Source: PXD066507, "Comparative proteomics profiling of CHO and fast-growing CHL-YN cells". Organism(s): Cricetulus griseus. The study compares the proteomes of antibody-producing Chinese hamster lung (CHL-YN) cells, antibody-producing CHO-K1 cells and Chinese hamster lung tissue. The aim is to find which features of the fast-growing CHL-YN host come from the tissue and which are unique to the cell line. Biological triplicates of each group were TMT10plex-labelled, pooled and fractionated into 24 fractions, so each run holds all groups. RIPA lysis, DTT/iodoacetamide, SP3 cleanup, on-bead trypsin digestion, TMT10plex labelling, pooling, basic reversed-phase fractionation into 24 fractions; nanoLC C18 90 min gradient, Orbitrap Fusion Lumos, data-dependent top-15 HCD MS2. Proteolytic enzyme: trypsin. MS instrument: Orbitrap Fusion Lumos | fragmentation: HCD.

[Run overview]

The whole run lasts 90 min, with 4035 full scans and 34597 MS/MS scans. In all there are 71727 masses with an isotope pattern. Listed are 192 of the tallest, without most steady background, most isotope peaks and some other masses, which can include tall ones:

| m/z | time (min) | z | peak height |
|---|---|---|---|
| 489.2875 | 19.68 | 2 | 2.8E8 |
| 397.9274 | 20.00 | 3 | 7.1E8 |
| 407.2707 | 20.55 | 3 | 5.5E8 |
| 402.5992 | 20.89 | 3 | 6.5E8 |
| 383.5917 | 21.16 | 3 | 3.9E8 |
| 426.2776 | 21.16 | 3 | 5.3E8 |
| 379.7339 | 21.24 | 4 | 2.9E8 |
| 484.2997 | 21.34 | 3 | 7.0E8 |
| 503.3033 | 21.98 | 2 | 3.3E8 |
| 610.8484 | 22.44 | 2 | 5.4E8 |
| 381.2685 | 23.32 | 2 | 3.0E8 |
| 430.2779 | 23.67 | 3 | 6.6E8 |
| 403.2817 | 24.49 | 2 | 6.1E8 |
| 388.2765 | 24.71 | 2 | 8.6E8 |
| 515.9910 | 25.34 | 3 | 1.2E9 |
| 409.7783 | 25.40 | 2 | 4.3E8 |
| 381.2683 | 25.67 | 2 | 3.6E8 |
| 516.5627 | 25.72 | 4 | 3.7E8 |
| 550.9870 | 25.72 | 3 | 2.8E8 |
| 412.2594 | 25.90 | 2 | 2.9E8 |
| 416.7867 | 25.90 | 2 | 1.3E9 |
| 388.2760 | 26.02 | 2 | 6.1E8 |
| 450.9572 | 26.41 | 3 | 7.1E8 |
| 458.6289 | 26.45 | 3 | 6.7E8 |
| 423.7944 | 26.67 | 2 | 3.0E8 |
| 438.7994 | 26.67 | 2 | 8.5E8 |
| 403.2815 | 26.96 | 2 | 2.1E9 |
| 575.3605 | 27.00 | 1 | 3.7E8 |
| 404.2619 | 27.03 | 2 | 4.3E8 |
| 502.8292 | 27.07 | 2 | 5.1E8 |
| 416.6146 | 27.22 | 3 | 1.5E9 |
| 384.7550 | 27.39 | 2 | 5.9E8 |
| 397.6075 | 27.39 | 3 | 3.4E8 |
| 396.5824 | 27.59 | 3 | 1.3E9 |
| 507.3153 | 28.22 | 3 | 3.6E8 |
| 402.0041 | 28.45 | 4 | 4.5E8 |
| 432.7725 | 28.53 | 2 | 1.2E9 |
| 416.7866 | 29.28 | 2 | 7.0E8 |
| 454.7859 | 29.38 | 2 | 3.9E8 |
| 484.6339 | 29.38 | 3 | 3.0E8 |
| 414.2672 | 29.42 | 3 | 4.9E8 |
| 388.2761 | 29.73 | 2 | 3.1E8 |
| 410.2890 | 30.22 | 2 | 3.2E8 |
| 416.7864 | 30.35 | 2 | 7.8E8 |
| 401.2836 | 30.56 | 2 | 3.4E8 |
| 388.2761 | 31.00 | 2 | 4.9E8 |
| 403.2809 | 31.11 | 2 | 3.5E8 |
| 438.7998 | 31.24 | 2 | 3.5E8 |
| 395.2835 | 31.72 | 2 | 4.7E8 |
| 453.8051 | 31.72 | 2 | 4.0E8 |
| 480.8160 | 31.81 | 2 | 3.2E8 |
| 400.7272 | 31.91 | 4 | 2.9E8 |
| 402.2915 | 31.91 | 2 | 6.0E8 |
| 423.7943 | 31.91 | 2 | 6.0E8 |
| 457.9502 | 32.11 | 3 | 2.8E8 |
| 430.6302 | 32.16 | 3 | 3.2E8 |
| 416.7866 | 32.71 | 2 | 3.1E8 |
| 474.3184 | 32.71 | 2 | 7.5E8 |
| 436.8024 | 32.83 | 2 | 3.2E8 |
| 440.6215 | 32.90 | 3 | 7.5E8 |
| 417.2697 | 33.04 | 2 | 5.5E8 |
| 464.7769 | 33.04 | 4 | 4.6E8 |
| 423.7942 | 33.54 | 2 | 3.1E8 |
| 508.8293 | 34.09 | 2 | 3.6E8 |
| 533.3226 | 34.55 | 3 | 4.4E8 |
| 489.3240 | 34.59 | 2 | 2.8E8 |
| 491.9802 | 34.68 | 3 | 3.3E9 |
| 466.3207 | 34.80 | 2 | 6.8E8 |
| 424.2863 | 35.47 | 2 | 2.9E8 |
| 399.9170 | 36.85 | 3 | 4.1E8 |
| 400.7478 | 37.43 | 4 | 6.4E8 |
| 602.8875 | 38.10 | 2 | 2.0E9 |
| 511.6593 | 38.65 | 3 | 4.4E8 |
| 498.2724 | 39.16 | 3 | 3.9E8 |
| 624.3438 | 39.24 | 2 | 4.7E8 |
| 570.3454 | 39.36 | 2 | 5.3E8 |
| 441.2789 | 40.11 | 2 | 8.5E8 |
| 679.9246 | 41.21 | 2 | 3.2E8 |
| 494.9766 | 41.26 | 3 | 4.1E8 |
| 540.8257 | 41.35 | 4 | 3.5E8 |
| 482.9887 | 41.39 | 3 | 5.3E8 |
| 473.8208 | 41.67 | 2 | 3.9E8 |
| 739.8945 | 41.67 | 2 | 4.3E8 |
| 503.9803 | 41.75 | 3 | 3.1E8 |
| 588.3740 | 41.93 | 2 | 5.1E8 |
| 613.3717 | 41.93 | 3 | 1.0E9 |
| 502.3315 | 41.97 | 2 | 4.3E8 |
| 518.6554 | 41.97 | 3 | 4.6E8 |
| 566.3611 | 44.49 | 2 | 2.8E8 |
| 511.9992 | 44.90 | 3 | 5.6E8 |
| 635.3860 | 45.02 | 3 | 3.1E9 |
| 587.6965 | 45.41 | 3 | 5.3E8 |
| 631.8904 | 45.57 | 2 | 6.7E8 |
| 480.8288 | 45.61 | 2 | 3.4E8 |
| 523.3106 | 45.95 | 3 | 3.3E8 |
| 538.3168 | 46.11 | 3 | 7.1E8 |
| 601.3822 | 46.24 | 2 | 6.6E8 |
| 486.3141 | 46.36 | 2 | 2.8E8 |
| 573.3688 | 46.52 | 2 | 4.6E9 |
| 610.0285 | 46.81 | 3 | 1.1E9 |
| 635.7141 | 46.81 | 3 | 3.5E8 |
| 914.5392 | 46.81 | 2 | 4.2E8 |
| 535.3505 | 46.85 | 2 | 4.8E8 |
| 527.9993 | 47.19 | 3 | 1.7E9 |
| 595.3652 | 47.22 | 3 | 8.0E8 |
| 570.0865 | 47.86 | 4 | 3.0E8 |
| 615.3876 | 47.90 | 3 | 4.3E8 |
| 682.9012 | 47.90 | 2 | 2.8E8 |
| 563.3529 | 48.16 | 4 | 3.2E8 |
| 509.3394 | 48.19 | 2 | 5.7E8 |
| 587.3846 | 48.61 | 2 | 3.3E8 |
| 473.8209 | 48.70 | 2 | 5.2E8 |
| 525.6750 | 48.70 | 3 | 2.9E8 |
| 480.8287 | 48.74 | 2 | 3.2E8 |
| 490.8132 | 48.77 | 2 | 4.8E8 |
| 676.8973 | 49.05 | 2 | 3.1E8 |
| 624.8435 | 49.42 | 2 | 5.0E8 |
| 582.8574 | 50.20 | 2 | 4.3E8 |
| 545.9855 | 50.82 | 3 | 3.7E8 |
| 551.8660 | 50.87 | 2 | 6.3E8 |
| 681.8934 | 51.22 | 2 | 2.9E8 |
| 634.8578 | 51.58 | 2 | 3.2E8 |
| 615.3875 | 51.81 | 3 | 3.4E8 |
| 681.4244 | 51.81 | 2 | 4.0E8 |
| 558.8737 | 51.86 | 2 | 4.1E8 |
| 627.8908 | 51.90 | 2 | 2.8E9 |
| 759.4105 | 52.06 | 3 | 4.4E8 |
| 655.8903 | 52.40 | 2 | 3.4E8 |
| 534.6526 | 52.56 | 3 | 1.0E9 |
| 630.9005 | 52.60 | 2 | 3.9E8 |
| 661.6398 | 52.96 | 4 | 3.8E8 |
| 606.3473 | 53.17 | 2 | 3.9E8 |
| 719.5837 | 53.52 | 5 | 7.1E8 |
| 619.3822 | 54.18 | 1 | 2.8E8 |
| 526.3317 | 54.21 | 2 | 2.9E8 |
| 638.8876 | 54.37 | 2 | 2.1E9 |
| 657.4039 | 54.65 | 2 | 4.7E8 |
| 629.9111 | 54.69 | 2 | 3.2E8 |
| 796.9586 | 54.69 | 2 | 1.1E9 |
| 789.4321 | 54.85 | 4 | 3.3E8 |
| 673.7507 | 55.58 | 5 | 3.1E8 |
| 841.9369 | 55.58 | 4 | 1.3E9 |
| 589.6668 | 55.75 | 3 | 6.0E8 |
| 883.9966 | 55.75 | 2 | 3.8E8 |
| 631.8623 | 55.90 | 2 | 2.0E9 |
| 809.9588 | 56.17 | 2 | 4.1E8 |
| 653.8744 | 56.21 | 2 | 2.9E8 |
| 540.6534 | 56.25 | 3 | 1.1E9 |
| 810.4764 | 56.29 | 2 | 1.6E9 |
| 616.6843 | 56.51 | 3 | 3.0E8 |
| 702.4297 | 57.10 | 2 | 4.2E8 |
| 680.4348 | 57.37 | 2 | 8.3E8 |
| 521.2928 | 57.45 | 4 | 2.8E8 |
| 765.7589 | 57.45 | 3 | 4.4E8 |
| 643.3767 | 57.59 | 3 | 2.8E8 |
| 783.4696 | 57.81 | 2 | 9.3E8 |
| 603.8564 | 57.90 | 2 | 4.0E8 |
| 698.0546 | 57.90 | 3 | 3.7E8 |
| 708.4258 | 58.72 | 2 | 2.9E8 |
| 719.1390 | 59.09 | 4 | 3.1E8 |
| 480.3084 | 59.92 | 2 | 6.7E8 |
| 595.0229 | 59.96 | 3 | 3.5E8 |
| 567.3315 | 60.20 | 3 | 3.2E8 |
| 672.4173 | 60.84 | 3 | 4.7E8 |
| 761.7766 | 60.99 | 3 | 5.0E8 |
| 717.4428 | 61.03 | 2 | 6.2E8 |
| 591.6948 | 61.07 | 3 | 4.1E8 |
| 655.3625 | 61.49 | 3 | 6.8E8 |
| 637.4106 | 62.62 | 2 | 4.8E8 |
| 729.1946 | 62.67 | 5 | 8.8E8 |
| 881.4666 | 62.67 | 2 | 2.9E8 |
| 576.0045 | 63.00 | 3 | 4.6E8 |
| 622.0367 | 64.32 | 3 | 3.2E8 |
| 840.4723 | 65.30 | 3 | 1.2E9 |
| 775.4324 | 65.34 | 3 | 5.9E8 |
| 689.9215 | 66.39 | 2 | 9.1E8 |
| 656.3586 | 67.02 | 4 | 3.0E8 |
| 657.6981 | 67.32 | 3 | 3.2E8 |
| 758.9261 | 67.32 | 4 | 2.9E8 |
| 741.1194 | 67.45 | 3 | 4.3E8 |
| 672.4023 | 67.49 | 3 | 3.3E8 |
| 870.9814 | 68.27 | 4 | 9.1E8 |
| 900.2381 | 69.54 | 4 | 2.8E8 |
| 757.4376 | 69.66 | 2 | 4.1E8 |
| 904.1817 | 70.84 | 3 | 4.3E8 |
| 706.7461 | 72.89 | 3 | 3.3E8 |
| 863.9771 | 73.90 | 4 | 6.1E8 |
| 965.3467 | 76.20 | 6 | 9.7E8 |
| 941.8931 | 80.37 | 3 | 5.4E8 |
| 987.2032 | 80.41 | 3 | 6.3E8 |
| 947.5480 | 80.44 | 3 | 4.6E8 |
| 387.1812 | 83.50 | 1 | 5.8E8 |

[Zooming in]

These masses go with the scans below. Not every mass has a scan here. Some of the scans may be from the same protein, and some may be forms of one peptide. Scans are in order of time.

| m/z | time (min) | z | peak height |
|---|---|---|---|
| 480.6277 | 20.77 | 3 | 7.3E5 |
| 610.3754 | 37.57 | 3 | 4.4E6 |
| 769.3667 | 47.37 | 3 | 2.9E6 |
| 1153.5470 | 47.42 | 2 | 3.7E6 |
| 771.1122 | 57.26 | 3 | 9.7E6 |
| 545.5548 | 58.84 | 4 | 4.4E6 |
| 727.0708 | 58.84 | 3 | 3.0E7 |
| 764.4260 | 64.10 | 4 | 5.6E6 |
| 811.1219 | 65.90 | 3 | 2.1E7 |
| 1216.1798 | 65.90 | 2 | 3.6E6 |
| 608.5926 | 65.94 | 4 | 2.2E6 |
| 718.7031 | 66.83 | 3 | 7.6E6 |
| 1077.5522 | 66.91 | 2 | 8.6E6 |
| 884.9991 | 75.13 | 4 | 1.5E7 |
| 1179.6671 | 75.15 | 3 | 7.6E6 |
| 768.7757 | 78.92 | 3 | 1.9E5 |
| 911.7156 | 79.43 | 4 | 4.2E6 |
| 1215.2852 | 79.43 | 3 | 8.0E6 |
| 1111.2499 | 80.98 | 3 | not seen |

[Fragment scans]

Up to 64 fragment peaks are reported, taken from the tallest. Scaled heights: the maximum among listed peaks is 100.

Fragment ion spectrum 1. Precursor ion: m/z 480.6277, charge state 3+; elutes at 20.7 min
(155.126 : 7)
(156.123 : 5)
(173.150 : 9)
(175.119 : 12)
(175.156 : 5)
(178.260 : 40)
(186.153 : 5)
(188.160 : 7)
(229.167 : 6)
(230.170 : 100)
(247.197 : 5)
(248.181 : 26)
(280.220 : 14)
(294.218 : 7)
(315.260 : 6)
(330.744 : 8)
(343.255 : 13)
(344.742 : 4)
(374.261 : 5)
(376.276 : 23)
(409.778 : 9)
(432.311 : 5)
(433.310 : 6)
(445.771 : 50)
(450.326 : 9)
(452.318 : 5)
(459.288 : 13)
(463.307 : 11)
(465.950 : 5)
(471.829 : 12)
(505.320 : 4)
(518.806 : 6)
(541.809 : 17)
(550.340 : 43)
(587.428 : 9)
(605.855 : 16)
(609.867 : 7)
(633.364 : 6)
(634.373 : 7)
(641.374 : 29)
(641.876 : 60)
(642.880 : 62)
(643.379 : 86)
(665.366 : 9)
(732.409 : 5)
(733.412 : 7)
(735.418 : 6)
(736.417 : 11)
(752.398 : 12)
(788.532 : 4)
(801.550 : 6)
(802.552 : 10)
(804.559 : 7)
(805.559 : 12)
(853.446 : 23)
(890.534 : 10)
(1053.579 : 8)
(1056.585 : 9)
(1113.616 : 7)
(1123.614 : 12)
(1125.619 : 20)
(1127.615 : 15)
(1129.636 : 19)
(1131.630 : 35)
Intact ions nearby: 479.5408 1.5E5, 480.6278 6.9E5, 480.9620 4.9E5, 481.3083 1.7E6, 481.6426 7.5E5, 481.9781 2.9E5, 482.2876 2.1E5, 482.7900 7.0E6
Leading candidate: [+229.1629]-K[+229.1629]TSDSSK[+229.1629]
Match probability: 0.99
Fragment matches: {"230.170": "intact tag", "445.771": "b4++", "550.340": "y3+", "853.446": "y6+", "376.276": "y1+", "752.398": "y5+", "463.307": "y2+", "890.534": "b4+", "665.366": "y4+", "587.428": "b1+", "294.218": "b1++", "344.742": "b2++"}

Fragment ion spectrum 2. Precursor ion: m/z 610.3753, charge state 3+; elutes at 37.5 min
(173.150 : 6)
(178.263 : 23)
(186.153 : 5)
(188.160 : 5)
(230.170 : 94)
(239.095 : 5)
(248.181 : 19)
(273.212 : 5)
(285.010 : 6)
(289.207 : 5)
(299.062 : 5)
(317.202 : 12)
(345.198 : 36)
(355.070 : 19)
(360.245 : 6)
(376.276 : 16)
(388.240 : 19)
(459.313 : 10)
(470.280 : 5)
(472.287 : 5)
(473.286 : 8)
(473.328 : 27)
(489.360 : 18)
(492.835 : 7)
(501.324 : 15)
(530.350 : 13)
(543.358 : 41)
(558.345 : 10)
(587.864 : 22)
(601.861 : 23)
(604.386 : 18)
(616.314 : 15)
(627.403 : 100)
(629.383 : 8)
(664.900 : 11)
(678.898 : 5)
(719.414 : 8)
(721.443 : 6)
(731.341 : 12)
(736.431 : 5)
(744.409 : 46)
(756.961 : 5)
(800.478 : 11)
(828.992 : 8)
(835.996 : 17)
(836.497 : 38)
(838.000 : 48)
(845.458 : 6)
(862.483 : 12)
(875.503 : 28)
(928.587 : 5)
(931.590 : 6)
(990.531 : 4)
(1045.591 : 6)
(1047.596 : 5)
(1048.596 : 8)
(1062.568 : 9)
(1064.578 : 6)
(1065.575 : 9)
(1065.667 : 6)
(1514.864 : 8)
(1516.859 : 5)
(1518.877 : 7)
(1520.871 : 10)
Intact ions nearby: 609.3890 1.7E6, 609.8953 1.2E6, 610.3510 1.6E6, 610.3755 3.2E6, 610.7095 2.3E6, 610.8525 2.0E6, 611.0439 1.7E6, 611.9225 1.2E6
Leading candidate: [+229.1629]-SALGADTK[+229.1629]PGPK[+229.1629]
Match probability: 0.99
Fragment matches: {"627.403": "y4+", "230.170": "intact tag", "744.409": "b6+", "543.358": "y6++", "473.328": "y2+", "601.861": "b8++", "388.240": "b2+", "376.276": "y1+", "501.324": "b3+", "530.350": "y3+", "317.202": "b1+", "664.900": "y9++", "558.345": "b4+", "629.383": "b5+", "492.835": "y5++", "845.458": "b7+", "721.443": "y10++", "360.245": "a2+", "756.961": "y11++", "678.898": "b10++", "289.207": "a1+"}

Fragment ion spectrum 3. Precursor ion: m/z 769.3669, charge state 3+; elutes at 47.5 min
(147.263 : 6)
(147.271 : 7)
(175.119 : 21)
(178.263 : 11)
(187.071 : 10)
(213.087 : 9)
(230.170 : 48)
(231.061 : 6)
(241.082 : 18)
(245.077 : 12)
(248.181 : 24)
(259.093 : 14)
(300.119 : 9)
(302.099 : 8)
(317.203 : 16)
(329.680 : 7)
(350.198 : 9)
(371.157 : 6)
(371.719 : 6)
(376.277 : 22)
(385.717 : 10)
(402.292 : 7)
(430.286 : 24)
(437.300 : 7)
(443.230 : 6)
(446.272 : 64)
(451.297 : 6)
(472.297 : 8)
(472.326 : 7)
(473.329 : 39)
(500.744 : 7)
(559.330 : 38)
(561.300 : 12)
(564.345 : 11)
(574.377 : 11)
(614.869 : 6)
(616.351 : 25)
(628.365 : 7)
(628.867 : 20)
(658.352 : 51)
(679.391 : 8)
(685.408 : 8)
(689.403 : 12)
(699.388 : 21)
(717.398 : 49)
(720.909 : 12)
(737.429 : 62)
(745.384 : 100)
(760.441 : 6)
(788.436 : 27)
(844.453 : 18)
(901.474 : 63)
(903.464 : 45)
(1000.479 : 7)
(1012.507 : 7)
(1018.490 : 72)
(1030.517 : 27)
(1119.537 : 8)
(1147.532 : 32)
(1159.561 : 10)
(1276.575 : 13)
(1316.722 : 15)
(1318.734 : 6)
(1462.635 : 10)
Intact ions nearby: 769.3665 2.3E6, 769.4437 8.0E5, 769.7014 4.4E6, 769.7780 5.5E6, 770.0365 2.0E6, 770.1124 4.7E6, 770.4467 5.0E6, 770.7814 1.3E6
Leading candidate: [+229.1629]-SIEGTADDEEEGVSPDSAIR
Match probability: 0.99
Fragment matches: {"745.384": "y7+", "1018.490": "b8+", "446.272": "y4+", "901.474": "y9+", "658.352": "y6+", "717.398": "b5+", "230.170": "intact tag", "903.464": "b7+", "559.330": "b3+", "1147.532": "b9+", "1030.517": "y10+", "788.436": "b6+", "616.351": "b4+", "430.286": "b2+", "175.119": "y1+", "699.388": "b5-H2O+", "241.082": "EE-H2O internal", "844.453": "y8+", "317.203": "b1+", "259.093": "EE internal", "1276.575": "b10+", "245.077": "DE internal", "689.403": "a5+", "561.300": "y5+", "1159.561": "y11+", "1462.635": "b12+", "187.071": "EG internal", "300.119": "SPD internal", "213.087": "PD internal", "1119.537": "a9+", "302.099": "ADD internal", "1012.507": "y10-H2O+", "402.292": "a2+", "1000.479": "b8-H2O+", "329.680": "y6++", "231.061": "DD internal", "371.157": "PDSA internal", "760.441": "a6+"}

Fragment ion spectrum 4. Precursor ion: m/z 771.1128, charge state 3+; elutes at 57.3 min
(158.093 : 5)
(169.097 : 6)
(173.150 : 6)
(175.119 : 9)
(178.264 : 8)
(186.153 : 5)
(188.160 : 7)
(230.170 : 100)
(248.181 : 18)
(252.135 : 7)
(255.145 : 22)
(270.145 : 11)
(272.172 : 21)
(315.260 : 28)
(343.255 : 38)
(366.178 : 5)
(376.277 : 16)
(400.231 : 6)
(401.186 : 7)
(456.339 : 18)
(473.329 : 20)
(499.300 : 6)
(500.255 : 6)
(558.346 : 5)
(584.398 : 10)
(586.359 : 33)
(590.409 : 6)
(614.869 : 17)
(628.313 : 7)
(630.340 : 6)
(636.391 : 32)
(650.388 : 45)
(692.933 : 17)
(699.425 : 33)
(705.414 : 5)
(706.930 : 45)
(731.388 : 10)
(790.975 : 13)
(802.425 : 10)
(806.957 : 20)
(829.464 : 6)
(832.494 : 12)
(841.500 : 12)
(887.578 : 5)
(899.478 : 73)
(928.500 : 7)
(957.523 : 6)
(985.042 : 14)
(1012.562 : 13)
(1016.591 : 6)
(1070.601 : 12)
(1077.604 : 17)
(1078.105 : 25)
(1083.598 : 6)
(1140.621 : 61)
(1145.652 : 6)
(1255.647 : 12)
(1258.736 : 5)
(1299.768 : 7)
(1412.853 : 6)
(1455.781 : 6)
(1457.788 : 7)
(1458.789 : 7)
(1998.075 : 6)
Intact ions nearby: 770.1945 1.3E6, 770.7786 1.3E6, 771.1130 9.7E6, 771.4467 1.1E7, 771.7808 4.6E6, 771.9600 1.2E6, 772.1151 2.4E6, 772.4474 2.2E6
Leading candidate: [+229.1629]-ILQDK[+229.1629]DGALPATMVQPR
Match probability: 0.99
Fragment matches: {"230.170": "intact tag", "899.478": "y8+", "1140.621": "y11+", "706.930": "b9++", "650.388": "b8++", "343.255": "b1+", "586.359": "b6++", "699.425": "b4+", "315.260": "a1+", "255.145": "y2-NH3+", "272.172": "y2+", "806.957": "y13++", "456.339": "b2+", "614.869": "b7++", "985.042": "y16++", "1012.562": "y9+", "790.975": "b11++", "1255.647": "y12+", "832.494": "b12-H2O++", "841.500": "b12++", "270.145": "PAT internal", "731.388": "y6+", "584.398": "b3+", "802.425": "y7+", "175.119": "y1+", "401.186": "PATM internal", "252.135": "PAT-H2O internal", "628.313": "PATMVQ internal", "928.500": "y15++", "1299.768": "b8+", "1412.853": "b9+", "630.340": "y5+", "1083.598": "y10+", "500.255": "PATMV internal", "169.097": "PA internal", "400.231": "y3+", "499.300": "y4+", "158.093": "y1-NH3+"}

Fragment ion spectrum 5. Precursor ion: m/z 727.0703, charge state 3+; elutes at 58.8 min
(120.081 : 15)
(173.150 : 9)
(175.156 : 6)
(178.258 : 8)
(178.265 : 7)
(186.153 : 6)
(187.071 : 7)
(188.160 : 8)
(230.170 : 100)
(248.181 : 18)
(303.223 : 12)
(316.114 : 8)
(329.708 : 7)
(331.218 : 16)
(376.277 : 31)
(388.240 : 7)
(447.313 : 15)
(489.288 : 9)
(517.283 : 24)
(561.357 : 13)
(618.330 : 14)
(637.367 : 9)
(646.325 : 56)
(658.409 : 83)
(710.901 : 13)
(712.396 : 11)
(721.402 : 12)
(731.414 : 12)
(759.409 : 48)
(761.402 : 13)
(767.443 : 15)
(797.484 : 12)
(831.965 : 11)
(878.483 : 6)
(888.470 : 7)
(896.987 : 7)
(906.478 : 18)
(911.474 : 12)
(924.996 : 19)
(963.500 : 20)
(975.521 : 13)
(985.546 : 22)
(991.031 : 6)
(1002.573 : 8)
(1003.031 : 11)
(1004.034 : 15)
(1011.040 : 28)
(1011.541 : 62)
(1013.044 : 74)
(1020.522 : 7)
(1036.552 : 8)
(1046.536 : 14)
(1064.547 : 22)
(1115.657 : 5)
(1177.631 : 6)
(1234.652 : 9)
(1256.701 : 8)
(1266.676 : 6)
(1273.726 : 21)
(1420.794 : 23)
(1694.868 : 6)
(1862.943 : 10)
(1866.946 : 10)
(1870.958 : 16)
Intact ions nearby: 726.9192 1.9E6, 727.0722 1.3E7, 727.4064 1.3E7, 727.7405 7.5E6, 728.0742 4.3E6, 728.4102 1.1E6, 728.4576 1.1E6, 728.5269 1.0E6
Leading candidate: [+229.1629]-TGEEIFGTIGMRPNAK[+229.1629]
Match probability: 0.99
Fragment matches: {"230.170": "intact tag", "658.409": "y4+", "646.325": "b4+", "759.409": "b5+", "376.277": "y1+", "517.283": "b3+", "1420.794": "y11+", "985.546": "y7-NH3+", "1064.547": "b8+", "1273.726": "y10+", "963.500": "b7+", "924.996": "y15++", "906.478": "b6+", "331.218": "b1+", "120.081": "imm F", "447.313": "y2+", "767.443": "y12++", "618.330": "a4+", "1046.536": "b8-H2O+", "710.901": "y11++", "561.357": "y3+", "761.402": "b12++", "721.402": "precursor-NH3+++", "303.223": "a1+", "731.414": "a5+", "797.484": "y5-NH3+", "831.965": "y13++", "1234.652": "b10+", "637.367": "y10++", "489.288": "a3+", "316.114": "GEE internal", "1036.552": "a8+", "1002.573": "y7+", "1256.701": "y10-NH3+", "329.708": "y4++", "388.240": "b2+", "888.470": "b6-H2O+", "187.071": "GE internal", "1177.631": "b9+", "878.483": "a6+", "1115.657": "y8+"}

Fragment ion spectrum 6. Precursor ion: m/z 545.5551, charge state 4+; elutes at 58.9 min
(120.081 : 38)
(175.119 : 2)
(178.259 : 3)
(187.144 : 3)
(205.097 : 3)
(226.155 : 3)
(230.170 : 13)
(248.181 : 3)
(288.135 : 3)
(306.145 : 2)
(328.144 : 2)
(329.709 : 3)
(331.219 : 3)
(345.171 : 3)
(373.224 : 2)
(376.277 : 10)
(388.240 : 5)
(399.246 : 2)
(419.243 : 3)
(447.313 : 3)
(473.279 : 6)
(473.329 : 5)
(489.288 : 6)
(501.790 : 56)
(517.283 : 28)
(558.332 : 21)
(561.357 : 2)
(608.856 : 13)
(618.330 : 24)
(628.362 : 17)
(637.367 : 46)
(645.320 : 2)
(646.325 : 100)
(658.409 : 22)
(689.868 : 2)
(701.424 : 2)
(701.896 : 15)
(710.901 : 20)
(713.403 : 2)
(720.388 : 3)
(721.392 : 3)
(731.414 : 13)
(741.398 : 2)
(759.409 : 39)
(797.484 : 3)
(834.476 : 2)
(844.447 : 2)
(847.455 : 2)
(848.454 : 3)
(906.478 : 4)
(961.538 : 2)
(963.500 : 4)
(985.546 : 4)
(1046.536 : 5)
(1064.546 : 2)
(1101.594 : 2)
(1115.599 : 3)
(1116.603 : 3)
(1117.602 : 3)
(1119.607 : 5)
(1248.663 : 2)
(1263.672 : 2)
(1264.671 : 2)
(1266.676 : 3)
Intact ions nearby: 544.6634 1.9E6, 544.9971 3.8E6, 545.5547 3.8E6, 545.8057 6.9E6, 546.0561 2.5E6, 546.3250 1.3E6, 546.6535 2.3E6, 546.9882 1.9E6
The same neutral mass as scan 5, at another charge and at about the same time. The peaks in common include that scan's b8+, y1+, y2+, y3+, y4+, y4++, y10++ and y11++.
Leading candidate: [+229.1629]-TGEEIFGTIGMRPNAK[+229.1629]
Match probability: 0.99
Fragment matches: {"646.325": "b4+", "501.790": "y7++", "637.367": "y10++", "759.409": "b5+", "120.081": "imm F", "517.283": "b3+", "618.330": "a4+", "658.409": "y4+", "558.332": "y8++", "710.901": "y11++", "628.362": "y10-H2O++", "701.896": "y11-H2O++", "230.170": "intact tag", "731.414": "a5+", "608.856": "y9++", "376.277": "y1+", "489.288": "a3+", "473.279": "y6++", "1046.536": "b8-H2O+", "388.240": "b2+", "963.500": "b7+", "906.478": "b6+", "985.546": "y7-NH3+", "447.313": "y2+", "331.219": "b1+", "288.135": "FGT-H2O internal", "345.171": "GMR internal", "797.484": "y5-NH3+", "205.097": "FG internal", "329.709": "y4++", "399.246": "y5-NH3++", "561.357": "y3+", "741.398": "b5-H2O+", "306.145": "FGT internal", "1064.546": "b8+"}

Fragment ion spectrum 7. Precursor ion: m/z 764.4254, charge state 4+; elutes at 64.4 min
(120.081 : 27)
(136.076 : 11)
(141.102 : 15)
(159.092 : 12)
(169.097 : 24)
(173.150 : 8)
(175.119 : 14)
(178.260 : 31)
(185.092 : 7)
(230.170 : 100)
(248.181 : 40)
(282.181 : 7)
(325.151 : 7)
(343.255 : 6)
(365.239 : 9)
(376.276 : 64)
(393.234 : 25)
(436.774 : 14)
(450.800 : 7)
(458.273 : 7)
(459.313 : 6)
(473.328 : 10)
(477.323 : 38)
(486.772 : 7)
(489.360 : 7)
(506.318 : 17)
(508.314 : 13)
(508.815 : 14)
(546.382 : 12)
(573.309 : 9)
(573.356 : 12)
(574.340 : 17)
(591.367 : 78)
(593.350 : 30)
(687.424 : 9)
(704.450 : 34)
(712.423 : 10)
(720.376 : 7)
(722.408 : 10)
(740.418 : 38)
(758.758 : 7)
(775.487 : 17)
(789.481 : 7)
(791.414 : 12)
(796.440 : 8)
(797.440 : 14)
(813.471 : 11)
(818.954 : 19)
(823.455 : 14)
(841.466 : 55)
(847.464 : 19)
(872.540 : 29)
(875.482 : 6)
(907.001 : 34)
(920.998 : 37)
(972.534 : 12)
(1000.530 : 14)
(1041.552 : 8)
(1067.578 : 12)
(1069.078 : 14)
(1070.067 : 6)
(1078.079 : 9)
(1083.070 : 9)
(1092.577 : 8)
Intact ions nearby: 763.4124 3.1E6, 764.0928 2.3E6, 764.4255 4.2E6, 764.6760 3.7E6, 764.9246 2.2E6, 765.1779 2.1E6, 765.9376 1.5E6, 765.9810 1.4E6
Leading candidate: [+229.1629]-YLSFTPPEK[+229.1629]DGFPSGTPALNTK[+229.1629]
Match probability: 0.99
Fragment matches: {"230.170": "intact tag", "591.367": "y3+", "376.276": "y1+", "841.466": "b5+", "740.418": "b4+", "477.323": "y2+", "920.998": "b12++", "704.450": "y4+", "593.350": "b3+", "872.540": "y6+", "120.081": "imm F", "393.234": "b1+", "169.097": "PA internal", "847.464": "b11++", "818.954": "b10++", "506.318": "b2+", "775.487": "y5+", "574.340": "y3-NH3+", "141.102": "PA-CO internal", "436.774": "y6++", "823.455": "b5-H2O+", "573.356": "y3-H2O+", "813.471": "a5+", "136.076": "imm Y", "712.423": "a4+", "722.408": "b4-H2O+", "687.424": "y4-NH3+", "365.239": "a1+", "1083.070": "b16-H2O++", "1041.552": "b15++", "796.440": "PPEK[+229.1629]D internal", "185.092": "PS internal", "282.181": "PAL internal", "459.313": "y2-H2O+"}

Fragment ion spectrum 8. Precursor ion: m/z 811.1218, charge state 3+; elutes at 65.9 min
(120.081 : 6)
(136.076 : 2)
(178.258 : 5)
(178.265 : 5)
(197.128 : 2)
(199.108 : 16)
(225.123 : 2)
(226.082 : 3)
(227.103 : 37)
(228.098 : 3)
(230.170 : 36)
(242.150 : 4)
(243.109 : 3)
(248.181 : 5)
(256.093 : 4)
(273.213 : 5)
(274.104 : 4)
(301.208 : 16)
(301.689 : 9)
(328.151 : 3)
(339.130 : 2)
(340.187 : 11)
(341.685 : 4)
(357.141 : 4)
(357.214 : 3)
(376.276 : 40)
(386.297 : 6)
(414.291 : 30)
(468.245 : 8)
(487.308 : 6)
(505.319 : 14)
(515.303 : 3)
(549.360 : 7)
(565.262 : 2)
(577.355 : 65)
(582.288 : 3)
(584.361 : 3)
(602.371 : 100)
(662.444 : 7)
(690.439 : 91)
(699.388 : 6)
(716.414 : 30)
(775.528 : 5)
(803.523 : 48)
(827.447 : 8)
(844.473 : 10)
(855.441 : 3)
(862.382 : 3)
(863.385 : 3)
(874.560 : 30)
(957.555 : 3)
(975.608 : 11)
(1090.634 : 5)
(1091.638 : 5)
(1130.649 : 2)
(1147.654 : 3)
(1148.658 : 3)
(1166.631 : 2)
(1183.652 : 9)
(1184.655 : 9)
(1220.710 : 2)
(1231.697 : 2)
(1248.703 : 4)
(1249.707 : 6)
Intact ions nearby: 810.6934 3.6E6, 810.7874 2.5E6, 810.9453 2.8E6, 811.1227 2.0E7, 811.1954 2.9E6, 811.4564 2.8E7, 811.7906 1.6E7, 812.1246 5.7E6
Leading candidate: [+229.1629]-ALYLIATN[+0.9840]GTPELQNPEK[+229.1629]
Match probability: 0.99
Fragment matches: {"602.371": "y3+", "690.439": "b4+", "577.355": "b3+", "803.523": "b5+", "376.276": "y1+", "227.103": "PE internal", "230.170": "intact tag", "874.560": "b6+", "716.414": "y4+", "414.291": "b2+", "301.208": "b1+", "199.108": "TP internal", "505.319": "y2+", "340.187": "PEL internal", "975.608": "b7+", "844.473": "y5+", "1184.655": "y8+ isotope", "1183.652": "y8+", "301.689": "y3++", "468.245": "PELQ internal", "827.447": "y5-NH3+", "549.360": "a3+", "662.444": "a4+", "699.388": "y4-NH3+", "487.308": "y2-H2O+", "1249.707": "b10+ isotope", "386.297": "a2+", "1091.638": "b8+ isotope", "1090.634": "b8+", "273.213": "a1+", "775.528": "a5+", "242.150": "LQ internal", "1248.703": "b10+", "256.093": "TN[+0.9840]G-H2O internal", "274.104": "TN[+0.9840]G internal", "957.555": "y6+", "584.361": "y3-H2O+", "243.109": "QN internal", "1148.658": "b9+ isotope", "582.288": "PELQN internal", "328.151": "TPE internal", "1147.654": "b9+", "1166.631": "y8-NH3+", "136.076": "imm Y", "1220.710": "a10+"}

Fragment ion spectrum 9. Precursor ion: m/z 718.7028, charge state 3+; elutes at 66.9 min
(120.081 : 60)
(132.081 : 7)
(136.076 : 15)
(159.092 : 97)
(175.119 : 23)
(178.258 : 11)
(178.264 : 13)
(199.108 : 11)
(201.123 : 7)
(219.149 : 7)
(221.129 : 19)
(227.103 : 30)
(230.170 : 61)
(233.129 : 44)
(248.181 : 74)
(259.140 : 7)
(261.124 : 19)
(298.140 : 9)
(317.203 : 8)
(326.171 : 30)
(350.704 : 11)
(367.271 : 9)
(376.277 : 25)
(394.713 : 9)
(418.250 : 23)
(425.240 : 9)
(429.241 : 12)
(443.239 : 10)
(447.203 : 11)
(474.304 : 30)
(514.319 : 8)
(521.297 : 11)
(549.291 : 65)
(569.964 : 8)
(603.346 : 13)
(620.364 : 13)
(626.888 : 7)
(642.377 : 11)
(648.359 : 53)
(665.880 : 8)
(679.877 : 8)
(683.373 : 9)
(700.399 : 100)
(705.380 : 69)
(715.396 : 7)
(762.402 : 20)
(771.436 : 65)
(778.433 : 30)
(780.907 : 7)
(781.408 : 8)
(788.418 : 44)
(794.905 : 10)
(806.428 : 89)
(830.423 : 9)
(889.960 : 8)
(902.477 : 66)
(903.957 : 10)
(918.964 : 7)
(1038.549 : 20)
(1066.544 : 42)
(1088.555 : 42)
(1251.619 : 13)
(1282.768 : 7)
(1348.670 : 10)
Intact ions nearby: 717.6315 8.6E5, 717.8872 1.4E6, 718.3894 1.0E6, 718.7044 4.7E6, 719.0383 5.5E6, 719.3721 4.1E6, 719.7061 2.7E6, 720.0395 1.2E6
Leading candidate: [+229.1629]-STMVGTPYWMAPEVVTR
Match probability: 0.99
Fragment matches: {"700.399": "y6+", "159.092": "imm W", "806.428": "b6+", "705.380": "b5+", "902.477": "y8+", "549.291": "b3+", "771.436": "y7+", "230.170": "intact tag", "648.359": "b4+", "233.129": "PY-CO internal", "788.418": "b6-H2O+", "1066.544": "b8+", "1088.555": "y9+", "778.433": "a6+", "474.304": "y4+", "326.171": "PEV internal", "227.103": "PE internal", "175.119": "y1+", "418.250": "b2+", "1038.549": "a8+", "261.124": "PY internal", "136.076": "imm Y", "603.346": "y5+", "1251.619": "y10+", "620.364": "a4+", "521.297": "a3+", "199.108": "TP internal", "350.704": "y6++", "447.203": "PYW internal", "1348.670": "y11+", "298.140": "APE internal", "425.240": "PEVV internal", "683.373": "y6-NH3+", "317.203": "b1+", "259.140": "y2-NH3+", "201.123": "VT internal"}

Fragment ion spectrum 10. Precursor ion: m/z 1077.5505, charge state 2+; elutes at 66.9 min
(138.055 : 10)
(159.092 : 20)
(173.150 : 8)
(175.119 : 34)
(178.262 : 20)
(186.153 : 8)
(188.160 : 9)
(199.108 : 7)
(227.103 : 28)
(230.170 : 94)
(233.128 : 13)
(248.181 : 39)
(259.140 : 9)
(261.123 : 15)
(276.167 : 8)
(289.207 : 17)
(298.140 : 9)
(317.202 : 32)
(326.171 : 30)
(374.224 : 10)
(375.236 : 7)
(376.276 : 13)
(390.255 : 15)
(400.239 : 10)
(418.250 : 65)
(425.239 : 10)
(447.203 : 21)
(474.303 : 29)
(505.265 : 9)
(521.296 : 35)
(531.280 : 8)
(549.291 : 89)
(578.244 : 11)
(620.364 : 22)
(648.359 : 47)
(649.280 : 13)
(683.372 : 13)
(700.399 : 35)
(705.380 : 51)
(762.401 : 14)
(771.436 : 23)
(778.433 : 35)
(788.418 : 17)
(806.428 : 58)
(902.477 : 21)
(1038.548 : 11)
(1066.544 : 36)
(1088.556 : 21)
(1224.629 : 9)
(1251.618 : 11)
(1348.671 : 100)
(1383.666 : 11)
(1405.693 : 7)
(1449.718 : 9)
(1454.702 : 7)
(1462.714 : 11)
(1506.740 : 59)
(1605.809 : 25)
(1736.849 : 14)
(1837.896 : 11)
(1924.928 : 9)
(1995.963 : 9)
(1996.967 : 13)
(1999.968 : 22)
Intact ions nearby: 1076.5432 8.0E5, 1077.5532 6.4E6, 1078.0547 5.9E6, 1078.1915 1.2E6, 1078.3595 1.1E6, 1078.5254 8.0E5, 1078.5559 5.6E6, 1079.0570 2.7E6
The same neutral mass as scan 9, at another charge and at about the same time. Shared peaks include that scan's y1+, y4+, y6+, y7+, y8+, y9+, y10+ and y11+.
Leading candidate: [+229.1629]-STMVGTPYWMAPEVVTR
Match probability: 0.99
Fragment matches: {"1348.671": "y11+", "230.170": "intact tag", "549.291": "b3+", "418.250": "b2+", "1506.740": "y13+", "806.428": "b6+", "705.380": "b5+", "648.359": "b4+", "1066.544": "b8+", "700.399": "y6+", "521.296": "a3+", "778.433": "a6+", "175.119": "y1+", "317.202": "b1+", "326.171": "PEV internal", "474.303": "y4+", "227.103": "PE internal", "1605.809": "y14+", "771.436": "y7+", "620.364": "a4+", "1088.556": "y9+", "447.203": "PYW internal", "902.477": "y8+", "159.092": "imm W", "289.207": "a1+", "788.418": "b6-H2O+", "390.255": "a2+", "261.123": "PY internal", "1736.849": "y15+", "649.280": "PYWMA internal", "233.128": "PY-CO internal", "683.372": "y6-NH3+", "1251.618": "y10+", "1837.896": "y16+", "1383.666": "b10+", "578.244": "PYWM internal", "1038.548": "a8+", "425.239": "PEVV internal", "400.239": "b2-H2O+", "1449.718": "y12+", "298.140": "APE internal", "259.140": "y2-NH3+", "531.280": "b3-H2O+", "276.167": "y2+", "1454.702": "b11+", "199.108": "TP internal", "375.236": "y3+"}

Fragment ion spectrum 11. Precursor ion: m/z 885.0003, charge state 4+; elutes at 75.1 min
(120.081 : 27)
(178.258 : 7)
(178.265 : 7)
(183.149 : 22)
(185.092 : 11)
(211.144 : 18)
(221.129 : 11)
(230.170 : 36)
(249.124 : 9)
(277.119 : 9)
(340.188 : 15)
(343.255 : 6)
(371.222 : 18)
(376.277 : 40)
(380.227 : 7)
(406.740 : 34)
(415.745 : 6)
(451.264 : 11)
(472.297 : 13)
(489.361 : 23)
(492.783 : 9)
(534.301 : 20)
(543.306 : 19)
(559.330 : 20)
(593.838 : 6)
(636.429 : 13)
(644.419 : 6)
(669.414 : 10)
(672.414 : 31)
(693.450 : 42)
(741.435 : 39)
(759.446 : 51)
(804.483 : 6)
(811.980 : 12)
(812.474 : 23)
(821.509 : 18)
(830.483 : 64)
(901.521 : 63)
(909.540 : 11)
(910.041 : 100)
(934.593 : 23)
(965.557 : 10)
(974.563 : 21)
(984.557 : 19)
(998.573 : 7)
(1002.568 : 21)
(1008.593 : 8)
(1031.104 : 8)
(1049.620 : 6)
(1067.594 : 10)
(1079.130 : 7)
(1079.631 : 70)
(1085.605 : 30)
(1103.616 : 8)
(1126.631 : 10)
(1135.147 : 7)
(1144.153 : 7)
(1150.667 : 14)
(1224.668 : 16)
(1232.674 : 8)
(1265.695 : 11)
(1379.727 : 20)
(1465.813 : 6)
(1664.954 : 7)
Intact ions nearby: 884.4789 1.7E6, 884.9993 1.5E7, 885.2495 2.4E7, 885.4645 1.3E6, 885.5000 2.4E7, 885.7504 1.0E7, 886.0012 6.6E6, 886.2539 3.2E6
Leading candidate: [+229.1629]-LESLSAATTFEPLEPVK[+229.1629]DTDIQGFLK[+229.1629]
Match probability: 0.99
Fragment matches: {"910.041": "y12++", "1079.631": "y15++", "830.483": "b6+", "901.521": "b7+", "759.446": "b5+", "693.450": "y4+", "376.277": "y1+", "741.435": "b5-H2O+", "230.170": "intact tag", "672.414": "b4+", "1085.605": "b9-H2O+", "120.081": "imm F", "489.361": "y2+", "812.474": "b6-H2O+", "934.593": "y6+", "183.149": "PL-CO internal", "1002.568": "b8+", "974.563": "y13++", "559.330": "b3+", "1379.727": "b11+", "984.557": "b8-H2O+", "211.144": "PL internal", "821.509": "y5+", "340.188": "EPL internal", "1150.667": "y8+", "636.429": "y3+", "472.297": "b2+", "811.980": "y10++", "1265.695": "y9+", "221.129": "TF-CO internal", "965.557": "y13-H2O++", "669.414": "PVK[+229.1629]D internal", "249.124": "TF internal", "277.119": "FE internal", "1103.616": "b9+", "1031.104": "y14++", "1232.674": "b10-H2O+", "1135.147": "y16-H2O++", "1144.153": "y16++", "343.255": "b1+", "644.419": "a4+", "1049.620": "y7+", "804.483": "y5-NH3+"}

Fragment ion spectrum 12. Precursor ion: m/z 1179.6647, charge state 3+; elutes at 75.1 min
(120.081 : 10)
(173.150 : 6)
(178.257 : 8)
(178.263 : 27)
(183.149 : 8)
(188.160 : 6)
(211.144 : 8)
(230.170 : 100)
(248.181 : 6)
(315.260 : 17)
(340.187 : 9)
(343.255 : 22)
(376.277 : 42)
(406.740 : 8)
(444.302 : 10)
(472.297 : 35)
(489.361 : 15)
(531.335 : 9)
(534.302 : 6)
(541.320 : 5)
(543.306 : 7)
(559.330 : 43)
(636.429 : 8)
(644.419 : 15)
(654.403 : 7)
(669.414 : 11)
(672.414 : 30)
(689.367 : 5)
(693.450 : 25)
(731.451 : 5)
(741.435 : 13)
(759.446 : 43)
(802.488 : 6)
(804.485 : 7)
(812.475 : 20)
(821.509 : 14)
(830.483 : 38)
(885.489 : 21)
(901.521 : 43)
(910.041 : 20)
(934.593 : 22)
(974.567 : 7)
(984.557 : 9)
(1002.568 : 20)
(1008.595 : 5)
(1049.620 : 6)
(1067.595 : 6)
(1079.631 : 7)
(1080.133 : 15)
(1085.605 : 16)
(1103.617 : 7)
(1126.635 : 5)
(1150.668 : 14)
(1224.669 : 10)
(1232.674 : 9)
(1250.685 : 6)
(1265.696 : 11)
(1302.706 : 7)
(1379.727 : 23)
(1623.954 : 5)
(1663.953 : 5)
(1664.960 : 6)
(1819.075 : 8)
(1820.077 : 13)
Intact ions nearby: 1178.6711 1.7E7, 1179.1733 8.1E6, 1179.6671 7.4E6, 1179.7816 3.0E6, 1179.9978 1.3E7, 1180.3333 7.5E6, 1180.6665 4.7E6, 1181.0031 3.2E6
The same neutral mass as scan 11, at another charge and at about the same time. The peaks in common include scan 11's y5+, y6+, y7+, y8+, y9+, y12++, y13++ and y15++.
Leading candidate: [+229.1629]-LESLSAATTFEPLEPVK[+229.1629]DTDIQGFLK[+229.1629]
Match probability: 0.99
Fragment matches: {"230.170": "intact tag", "759.446": "b5+", "559.330": "b3+", "901.521": "b7+", "376.277": "y1+", "830.483": "b6+", "472.297": "b2+", "672.414": "b4+", "693.450": "y4+", "1379.727": "b11+", "343.255": "b1+", "934.593": "y6+", "885.489": "PVK[+229.1629]DTD internal", "910.041": "y12++", "812.475": "b6-H2O+", "1002.568": "b8+", "315.260": "a1+", "1085.605": "b9-H2O+", "489.361": "y2+", "644.419": "a4+", "1080.133": "y15++ isotope", "1150.668": "y8+", "821.509": "y5+", "1820.077": "y12+ isotope", "741.435": "b5-H2O+", "1265.696": "y9+", "669.414": "PVK[+229.1629]D internal", "444.302": "a2+", "120.081": "imm F", "1232.674": "b10-H2O+", "984.557": "b8-H2O+", "340.187": "EPL internal", "531.335": "a3+", "183.149": "PL-CO internal", "636.429": "y3+", "1819.075": "y12+", "211.144": "PL internal", "1103.617": "b9+", "1079.631": "y15++", "654.403": "b4-H2O+", "804.485": "y5-NH3+", "974.567": "y13++", "802.488": "a6+", "1250.685": "b10+", "1049.620": "y7+", "731.451": "a5+", "541.320": "b3-H2O+", "689.367": "K[+229.1629]DTD internal"}

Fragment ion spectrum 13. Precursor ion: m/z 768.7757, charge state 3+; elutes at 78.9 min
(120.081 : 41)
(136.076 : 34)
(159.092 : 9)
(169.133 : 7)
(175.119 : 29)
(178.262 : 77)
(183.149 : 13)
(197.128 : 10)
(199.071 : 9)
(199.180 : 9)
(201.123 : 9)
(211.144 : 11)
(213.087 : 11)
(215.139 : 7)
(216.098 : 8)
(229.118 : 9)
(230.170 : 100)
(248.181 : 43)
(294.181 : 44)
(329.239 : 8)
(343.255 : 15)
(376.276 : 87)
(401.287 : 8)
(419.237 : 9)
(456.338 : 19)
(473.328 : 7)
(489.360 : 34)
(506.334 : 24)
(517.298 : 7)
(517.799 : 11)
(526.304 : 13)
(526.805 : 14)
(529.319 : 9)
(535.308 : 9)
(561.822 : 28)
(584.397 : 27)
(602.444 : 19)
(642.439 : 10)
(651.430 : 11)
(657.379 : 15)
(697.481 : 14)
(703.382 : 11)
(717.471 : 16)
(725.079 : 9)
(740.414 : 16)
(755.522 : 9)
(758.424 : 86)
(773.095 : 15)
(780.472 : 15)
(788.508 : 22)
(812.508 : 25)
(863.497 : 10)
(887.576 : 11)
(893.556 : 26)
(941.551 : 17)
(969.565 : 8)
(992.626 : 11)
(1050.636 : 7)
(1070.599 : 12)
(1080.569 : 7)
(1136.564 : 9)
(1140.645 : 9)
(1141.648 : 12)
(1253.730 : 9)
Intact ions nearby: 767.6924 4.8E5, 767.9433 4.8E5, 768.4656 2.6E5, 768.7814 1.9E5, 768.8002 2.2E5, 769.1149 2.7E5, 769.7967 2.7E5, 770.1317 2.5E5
Leading candidate: [+229.1629]-LLQLDEENQVLELLIHR
Match probability: 0.99
Fragment matches: {"230.170": "intact tag", "175.119": "y1+", "584.397": "b3+", "893.556": "y7+", "812.508": "b5+", "456.338": "b2+", "941.551": "b6+", "343.255": "b1+", "780.472": "y6+", "697.481": "b4+", "1070.599": "b7+", "992.626": "y8+", "651.430": "y5+"}

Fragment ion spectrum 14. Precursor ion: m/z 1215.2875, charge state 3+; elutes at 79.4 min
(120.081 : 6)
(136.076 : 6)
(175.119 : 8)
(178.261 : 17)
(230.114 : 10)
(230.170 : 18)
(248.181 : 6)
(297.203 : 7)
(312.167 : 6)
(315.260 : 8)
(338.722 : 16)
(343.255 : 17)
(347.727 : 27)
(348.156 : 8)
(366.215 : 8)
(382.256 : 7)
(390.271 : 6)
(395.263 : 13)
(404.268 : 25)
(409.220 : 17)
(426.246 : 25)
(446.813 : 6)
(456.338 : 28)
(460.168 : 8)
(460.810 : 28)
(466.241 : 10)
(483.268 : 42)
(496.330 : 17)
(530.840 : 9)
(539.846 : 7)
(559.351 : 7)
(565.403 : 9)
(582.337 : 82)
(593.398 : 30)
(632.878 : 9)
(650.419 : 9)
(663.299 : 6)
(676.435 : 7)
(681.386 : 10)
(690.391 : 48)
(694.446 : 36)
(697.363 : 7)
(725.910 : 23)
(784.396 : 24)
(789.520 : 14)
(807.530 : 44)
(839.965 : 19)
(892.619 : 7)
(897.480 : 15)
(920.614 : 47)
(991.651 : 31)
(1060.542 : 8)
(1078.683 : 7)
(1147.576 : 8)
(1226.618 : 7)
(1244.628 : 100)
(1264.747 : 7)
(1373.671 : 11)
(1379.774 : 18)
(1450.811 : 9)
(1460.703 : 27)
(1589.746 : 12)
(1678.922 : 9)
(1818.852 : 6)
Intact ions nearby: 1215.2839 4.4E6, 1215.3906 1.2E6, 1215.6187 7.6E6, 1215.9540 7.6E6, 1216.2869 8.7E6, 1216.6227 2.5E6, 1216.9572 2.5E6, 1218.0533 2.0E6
Leading candidate: [+229.1629]-ILHTLLASGEDALDFTQESEPSYISDVGPPGR
Match probability: 0.99
Fragment matches: {"1244.628": "y12+", "582.337": "y6+", "690.391": "b11++", "920.614": "b6+", "807.530": "b5+", "483.268": "y5+", "694.446": "b4+", "991.651": "b7+", "593.398": "b3+", "460.810": "b6++", "456.338": "b2+", "1460.703": "y14+", "347.727": "b4++", "426.246": "y4+", "404.268": "b5++", "784.396": "y8+", "725.910": "b12++", "839.965": "b14++", "230.170": "intact tag", "1379.774": "b11+", "409.220": "y4-NH3+", "496.330": "b7++", "343.255": "b1+", "338.722": "b4-H2O++", "897.480": "y9+", "789.520": "b5-H2O+", "395.263": "b5-H2O++", "1589.746": "y15+", "1373.671": "y13+", "681.386": "b11-H2O++", "466.241": "y5-NH3+", "230.114": "TQ internal", "530.840": "b8-H2O++", "632.878": "b10++", "1678.922": "b14+", "1450.811": "b12+", "565.403": "a3+", "348.156": "PSY internal", "1147.576": "y11+", "1060.542": "y10+", "315.260": "a1+", "175.119": "y1+", "1226.618": "y12-H2O+", "697.363": "y7+", "1078.683": "b8+", "676.435": "b4-H2O+", "297.203": "b3++", "892.619": "a6+", "539.846": "b8++", "1264.747": "b10+", "559.351": "b9-H2O++", "663.299": "PSYISD internal", "120.081": "imm F", "312.167": "y3-NH3+", "1818.852": "y17+", "136.076": "imm Y"}

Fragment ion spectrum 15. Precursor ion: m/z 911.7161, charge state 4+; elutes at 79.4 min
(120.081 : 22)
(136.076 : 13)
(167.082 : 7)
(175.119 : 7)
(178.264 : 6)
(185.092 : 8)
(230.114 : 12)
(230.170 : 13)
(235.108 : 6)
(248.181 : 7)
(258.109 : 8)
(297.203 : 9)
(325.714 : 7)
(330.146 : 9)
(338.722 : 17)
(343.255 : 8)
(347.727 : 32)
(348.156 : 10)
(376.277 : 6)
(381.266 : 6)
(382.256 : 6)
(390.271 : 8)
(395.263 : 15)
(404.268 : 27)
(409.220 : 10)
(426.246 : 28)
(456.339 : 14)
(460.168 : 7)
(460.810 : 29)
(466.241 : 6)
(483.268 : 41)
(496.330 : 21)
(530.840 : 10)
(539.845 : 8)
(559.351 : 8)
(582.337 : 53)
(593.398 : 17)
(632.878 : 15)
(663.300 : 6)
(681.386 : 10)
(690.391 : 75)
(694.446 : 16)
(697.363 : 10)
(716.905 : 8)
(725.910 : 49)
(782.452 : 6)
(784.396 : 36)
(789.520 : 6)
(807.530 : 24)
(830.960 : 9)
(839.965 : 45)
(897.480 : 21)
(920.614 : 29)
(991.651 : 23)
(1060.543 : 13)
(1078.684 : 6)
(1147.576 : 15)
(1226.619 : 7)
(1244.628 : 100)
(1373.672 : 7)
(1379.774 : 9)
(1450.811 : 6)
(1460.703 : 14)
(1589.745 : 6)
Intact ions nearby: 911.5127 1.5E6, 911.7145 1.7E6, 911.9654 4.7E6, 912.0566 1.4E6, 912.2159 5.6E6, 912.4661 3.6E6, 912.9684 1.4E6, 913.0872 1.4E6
The same neutral mass as scan 14, at another charge and at about the same time. Shared peaks include scan 14's y8+, y9+, y10+, y11+, y12+, y13+, y14+ and y15+.
Leading candidate: [+229.1629]-ILHTLLASGEDALDFTQESEPSYISDVGPPGR
Match probability: 0.99
Fragment matches: {"1244.628": "y12+", "690.391": "b11++", "582.337": "y6+", "725.910": "b12++", "839.965": "b14++", "483.268": "y5+", "784.396": "y8+", "347.727": "b4++", "920.614": "b6+", "460.810": "b6++", "426.246": "y4+", "404.268": "b5++", "807.530": "b5+", "991.651": "b7+", "120.081": "imm F", "897.480": "y9+", "496.330": "b7++", "593.398": "b3+", "338.722": "b4-H2O++", "694.446": "b4+", "395.263": "b5-H2O++", "1147.576": "y11+", "632.878": "b10++", "456.339": "b2+", "1460.703": "y14+", "136.076": "imm Y", "230.170": "intact tag", "1060.543": "y10+", "230.114": "TQ internal", "348.156": "PSY internal", "530.840": "b8-H2O++", "409.220": "y4-NH3+", "697.363": "y7+", "681.386": "b11-H2O++", "297.203": "b3++", "830.960": "b14-H2O++", "1379.774": "b11+", "330.146": "PSY-H2O internal", "539.845": "b8++", "559.351": "b9-H2O++", "343.255": "b1+", "716.905": "b12-H2O++", "185.092": "PS internal", "258.109": "QE internal", "175.119": "y1+", "1373.672": "y13+", "167.082": "PS-H2O internal", "1226.619": "y12-H2O+", "1450.811": "b12+", "663.300": "PSYISD internal", "466.241": "y5-NH3+", "789.520": "b5-H2O+", "1078.684": "b8+", "782.452": "b13++", "1589.745": "y15+"}

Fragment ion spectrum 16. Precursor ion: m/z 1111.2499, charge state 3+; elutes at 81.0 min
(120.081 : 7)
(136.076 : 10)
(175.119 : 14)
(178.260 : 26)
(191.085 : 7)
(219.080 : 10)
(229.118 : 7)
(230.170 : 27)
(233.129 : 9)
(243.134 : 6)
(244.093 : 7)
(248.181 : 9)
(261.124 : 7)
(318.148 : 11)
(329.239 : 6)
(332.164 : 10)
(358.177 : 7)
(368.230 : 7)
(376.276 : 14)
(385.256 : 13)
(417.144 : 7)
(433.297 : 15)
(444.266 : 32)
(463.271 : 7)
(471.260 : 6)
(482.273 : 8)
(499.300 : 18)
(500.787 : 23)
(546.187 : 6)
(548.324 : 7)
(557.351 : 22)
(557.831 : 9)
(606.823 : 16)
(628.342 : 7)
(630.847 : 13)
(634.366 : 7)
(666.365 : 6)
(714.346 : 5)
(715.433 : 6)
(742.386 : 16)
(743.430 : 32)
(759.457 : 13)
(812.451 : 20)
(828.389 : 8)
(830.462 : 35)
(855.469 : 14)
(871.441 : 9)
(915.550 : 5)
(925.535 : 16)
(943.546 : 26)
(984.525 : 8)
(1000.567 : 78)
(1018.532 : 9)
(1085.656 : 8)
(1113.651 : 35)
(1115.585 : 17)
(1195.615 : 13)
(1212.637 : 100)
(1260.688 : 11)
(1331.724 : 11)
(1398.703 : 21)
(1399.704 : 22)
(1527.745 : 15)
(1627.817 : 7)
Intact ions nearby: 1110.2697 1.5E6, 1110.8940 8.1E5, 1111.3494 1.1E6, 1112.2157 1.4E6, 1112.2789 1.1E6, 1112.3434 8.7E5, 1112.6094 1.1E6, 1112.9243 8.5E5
Leading candidate: [+229.1629]-VDIWSLGIM[+15.9949]AIEMVEGEPPYLNENPLR with an M+1 precursor
Match probability: 0.90
Fragment matches: {"1212.637": "y10+", "1000.567": "b7+", "830.462": "b5+", "1113.651": "b8+", "743.430": "b4+", "444.266": "b2+", "230.170": "intact tag", "943.546": "b6+", "557.351": "b3+", "1399.704": "y12+ isotope", "1398.703": "y12+", "812.451": "b5-H2O+", "499.300": "y4+", "1115.585": "y9+", "742.386": "y6+", "606.823": "y10++", "925.535": "b6-H2O+", "1527.745": "y13+", "855.469": "y7+", "175.119": "y1+", "1195.615": "y10-NH3+", "385.256": "y3+", "318.148": "GIM[+15.9949] internal", "1260.688": "b9+", "1331.724": "b10+", "332.164": "IM[+15.9949]A internal", "219.080": "M[+15.9949]A internal", "136.076": "imm Y", "1018.532": "y8+", "233.129": "PY-CO internal", "1085.656": "a8+", "482.273": "y4-NH3+", "261.124": "PY internal", "358.177": "PPY internal", "368.230": "y3-NH3+", "244.093": "NE internal", "191.085": "M[+15.9949]A-CO internal", "628.342": "y5+", "229.118": "DI internal", "471.260": "PPYL internal", "329.239": "b1+", "715.433": "a4+", "243.134": "IE internal", "915.550": "a6+", "714.346": "PPYLNE internal"}

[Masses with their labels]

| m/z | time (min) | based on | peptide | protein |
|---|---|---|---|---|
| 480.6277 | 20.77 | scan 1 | [+229.1629]-K[+229.1629]TSDSSK[+229.1629] | Kdm3b |
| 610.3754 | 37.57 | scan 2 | [+229.1629]-SALGADTK[+229.1629]PGPK[+229.1629] | Kdm3b |
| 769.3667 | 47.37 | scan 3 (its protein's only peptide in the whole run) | [+229.1629]-SIEGTADDEEEGVSPDSAIR | Pds5a (rests on one peptide) |
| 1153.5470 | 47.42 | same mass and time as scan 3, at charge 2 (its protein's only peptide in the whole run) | [+229.1629]-SIEGTADDEEEGVSPDSAIR | Pds5a (rests on one peptide) |
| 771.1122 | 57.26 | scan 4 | [+229.1629]-ILQDK[+229.1629]DGALPATMVQPR | Pgls |
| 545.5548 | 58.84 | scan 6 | [+229.1629]-TGEEIFGTIGMRPNAK[+229.1629] | Prmt1 |
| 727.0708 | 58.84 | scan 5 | [+229.1629]-TGEEIFGTIGMRPNAK[+229.1629] | Prmt1 |
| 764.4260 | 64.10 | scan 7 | [+229.1629]-YLSFTPPEK[+229.1629]DGFPSGTPALNTK[+229.1629] | Pak2 |
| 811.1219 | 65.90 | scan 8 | [+229.1629]-ALYLIATN[+0.9840]GTPELQNPEK[+229.1629] | Pak2 |
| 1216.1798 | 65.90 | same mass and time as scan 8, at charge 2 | [+229.1629]-ALYLIATN[+0.9840]GTPELQNPEK[+229.1629] | Pak2 |
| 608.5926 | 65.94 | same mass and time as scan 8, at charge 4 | [+229.1629]-ALYLIATN[+0.9840]GTPELQNPEK[+229.1629] | Pak2 |
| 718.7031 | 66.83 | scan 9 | [+229.1629]-STMVGTPYWMAPEVVTR | Pak2 |
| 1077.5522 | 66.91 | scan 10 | [+229.1629]-STMVGTPYWMAPEVVTR | Pak2 |
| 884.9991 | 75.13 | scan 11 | [+229.1629]-LESLSAATTFEPLEPVK[+229.1629]DTDIQGFLK[+229.1629] | Nup93 |
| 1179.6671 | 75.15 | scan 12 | [+229.1629]-LESLSAATTFEPLEPVK[+229.1629]DTDIQGFLK[+229.1629] | Nup93 |
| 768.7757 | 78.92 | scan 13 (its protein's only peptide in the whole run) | [+229.1629]-LLQLDEENQVLELLIHR | MED4 (rests on one peptide) |
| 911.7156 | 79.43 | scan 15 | [+229.1629]-ILHTLLASGEDALDFTQESEPSYISDVGPPGR | Nup93 |
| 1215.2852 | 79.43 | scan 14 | [+229.1629]-ILHTLLASGEDALDFTQESEPSYISDVGPPGR | Nup93 |
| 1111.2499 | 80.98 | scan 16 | [+229.1629]-VDIWSLGIM[+15.9949]AIEMVEGEPPYLNENPLR with an M+1 precursor | Pak2 |

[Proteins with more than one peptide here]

- Scans 1 and 2: 2 peptides of Lysine-specific demethylase (Kdm3b, A0A8C2QJB0). These scans cover residues 571-582 and 1348-1354 of its 1761 residues.
- Scans 7, 8, 9, 10 and 16: 4 peptides of non-specific serine/threonine protein kinase (Pak2, G3GSK4). These scans cover residues 139-160, 401-417 and 424-468 of its 524 residues.
- Scans 11, 12, 14 and 15: 2 peptides of Nuclear pore complex protein Nup93 (Nup93, A0A8C2MRW7). These scans cover residues 78-103 and 144-175 of its 819 residues.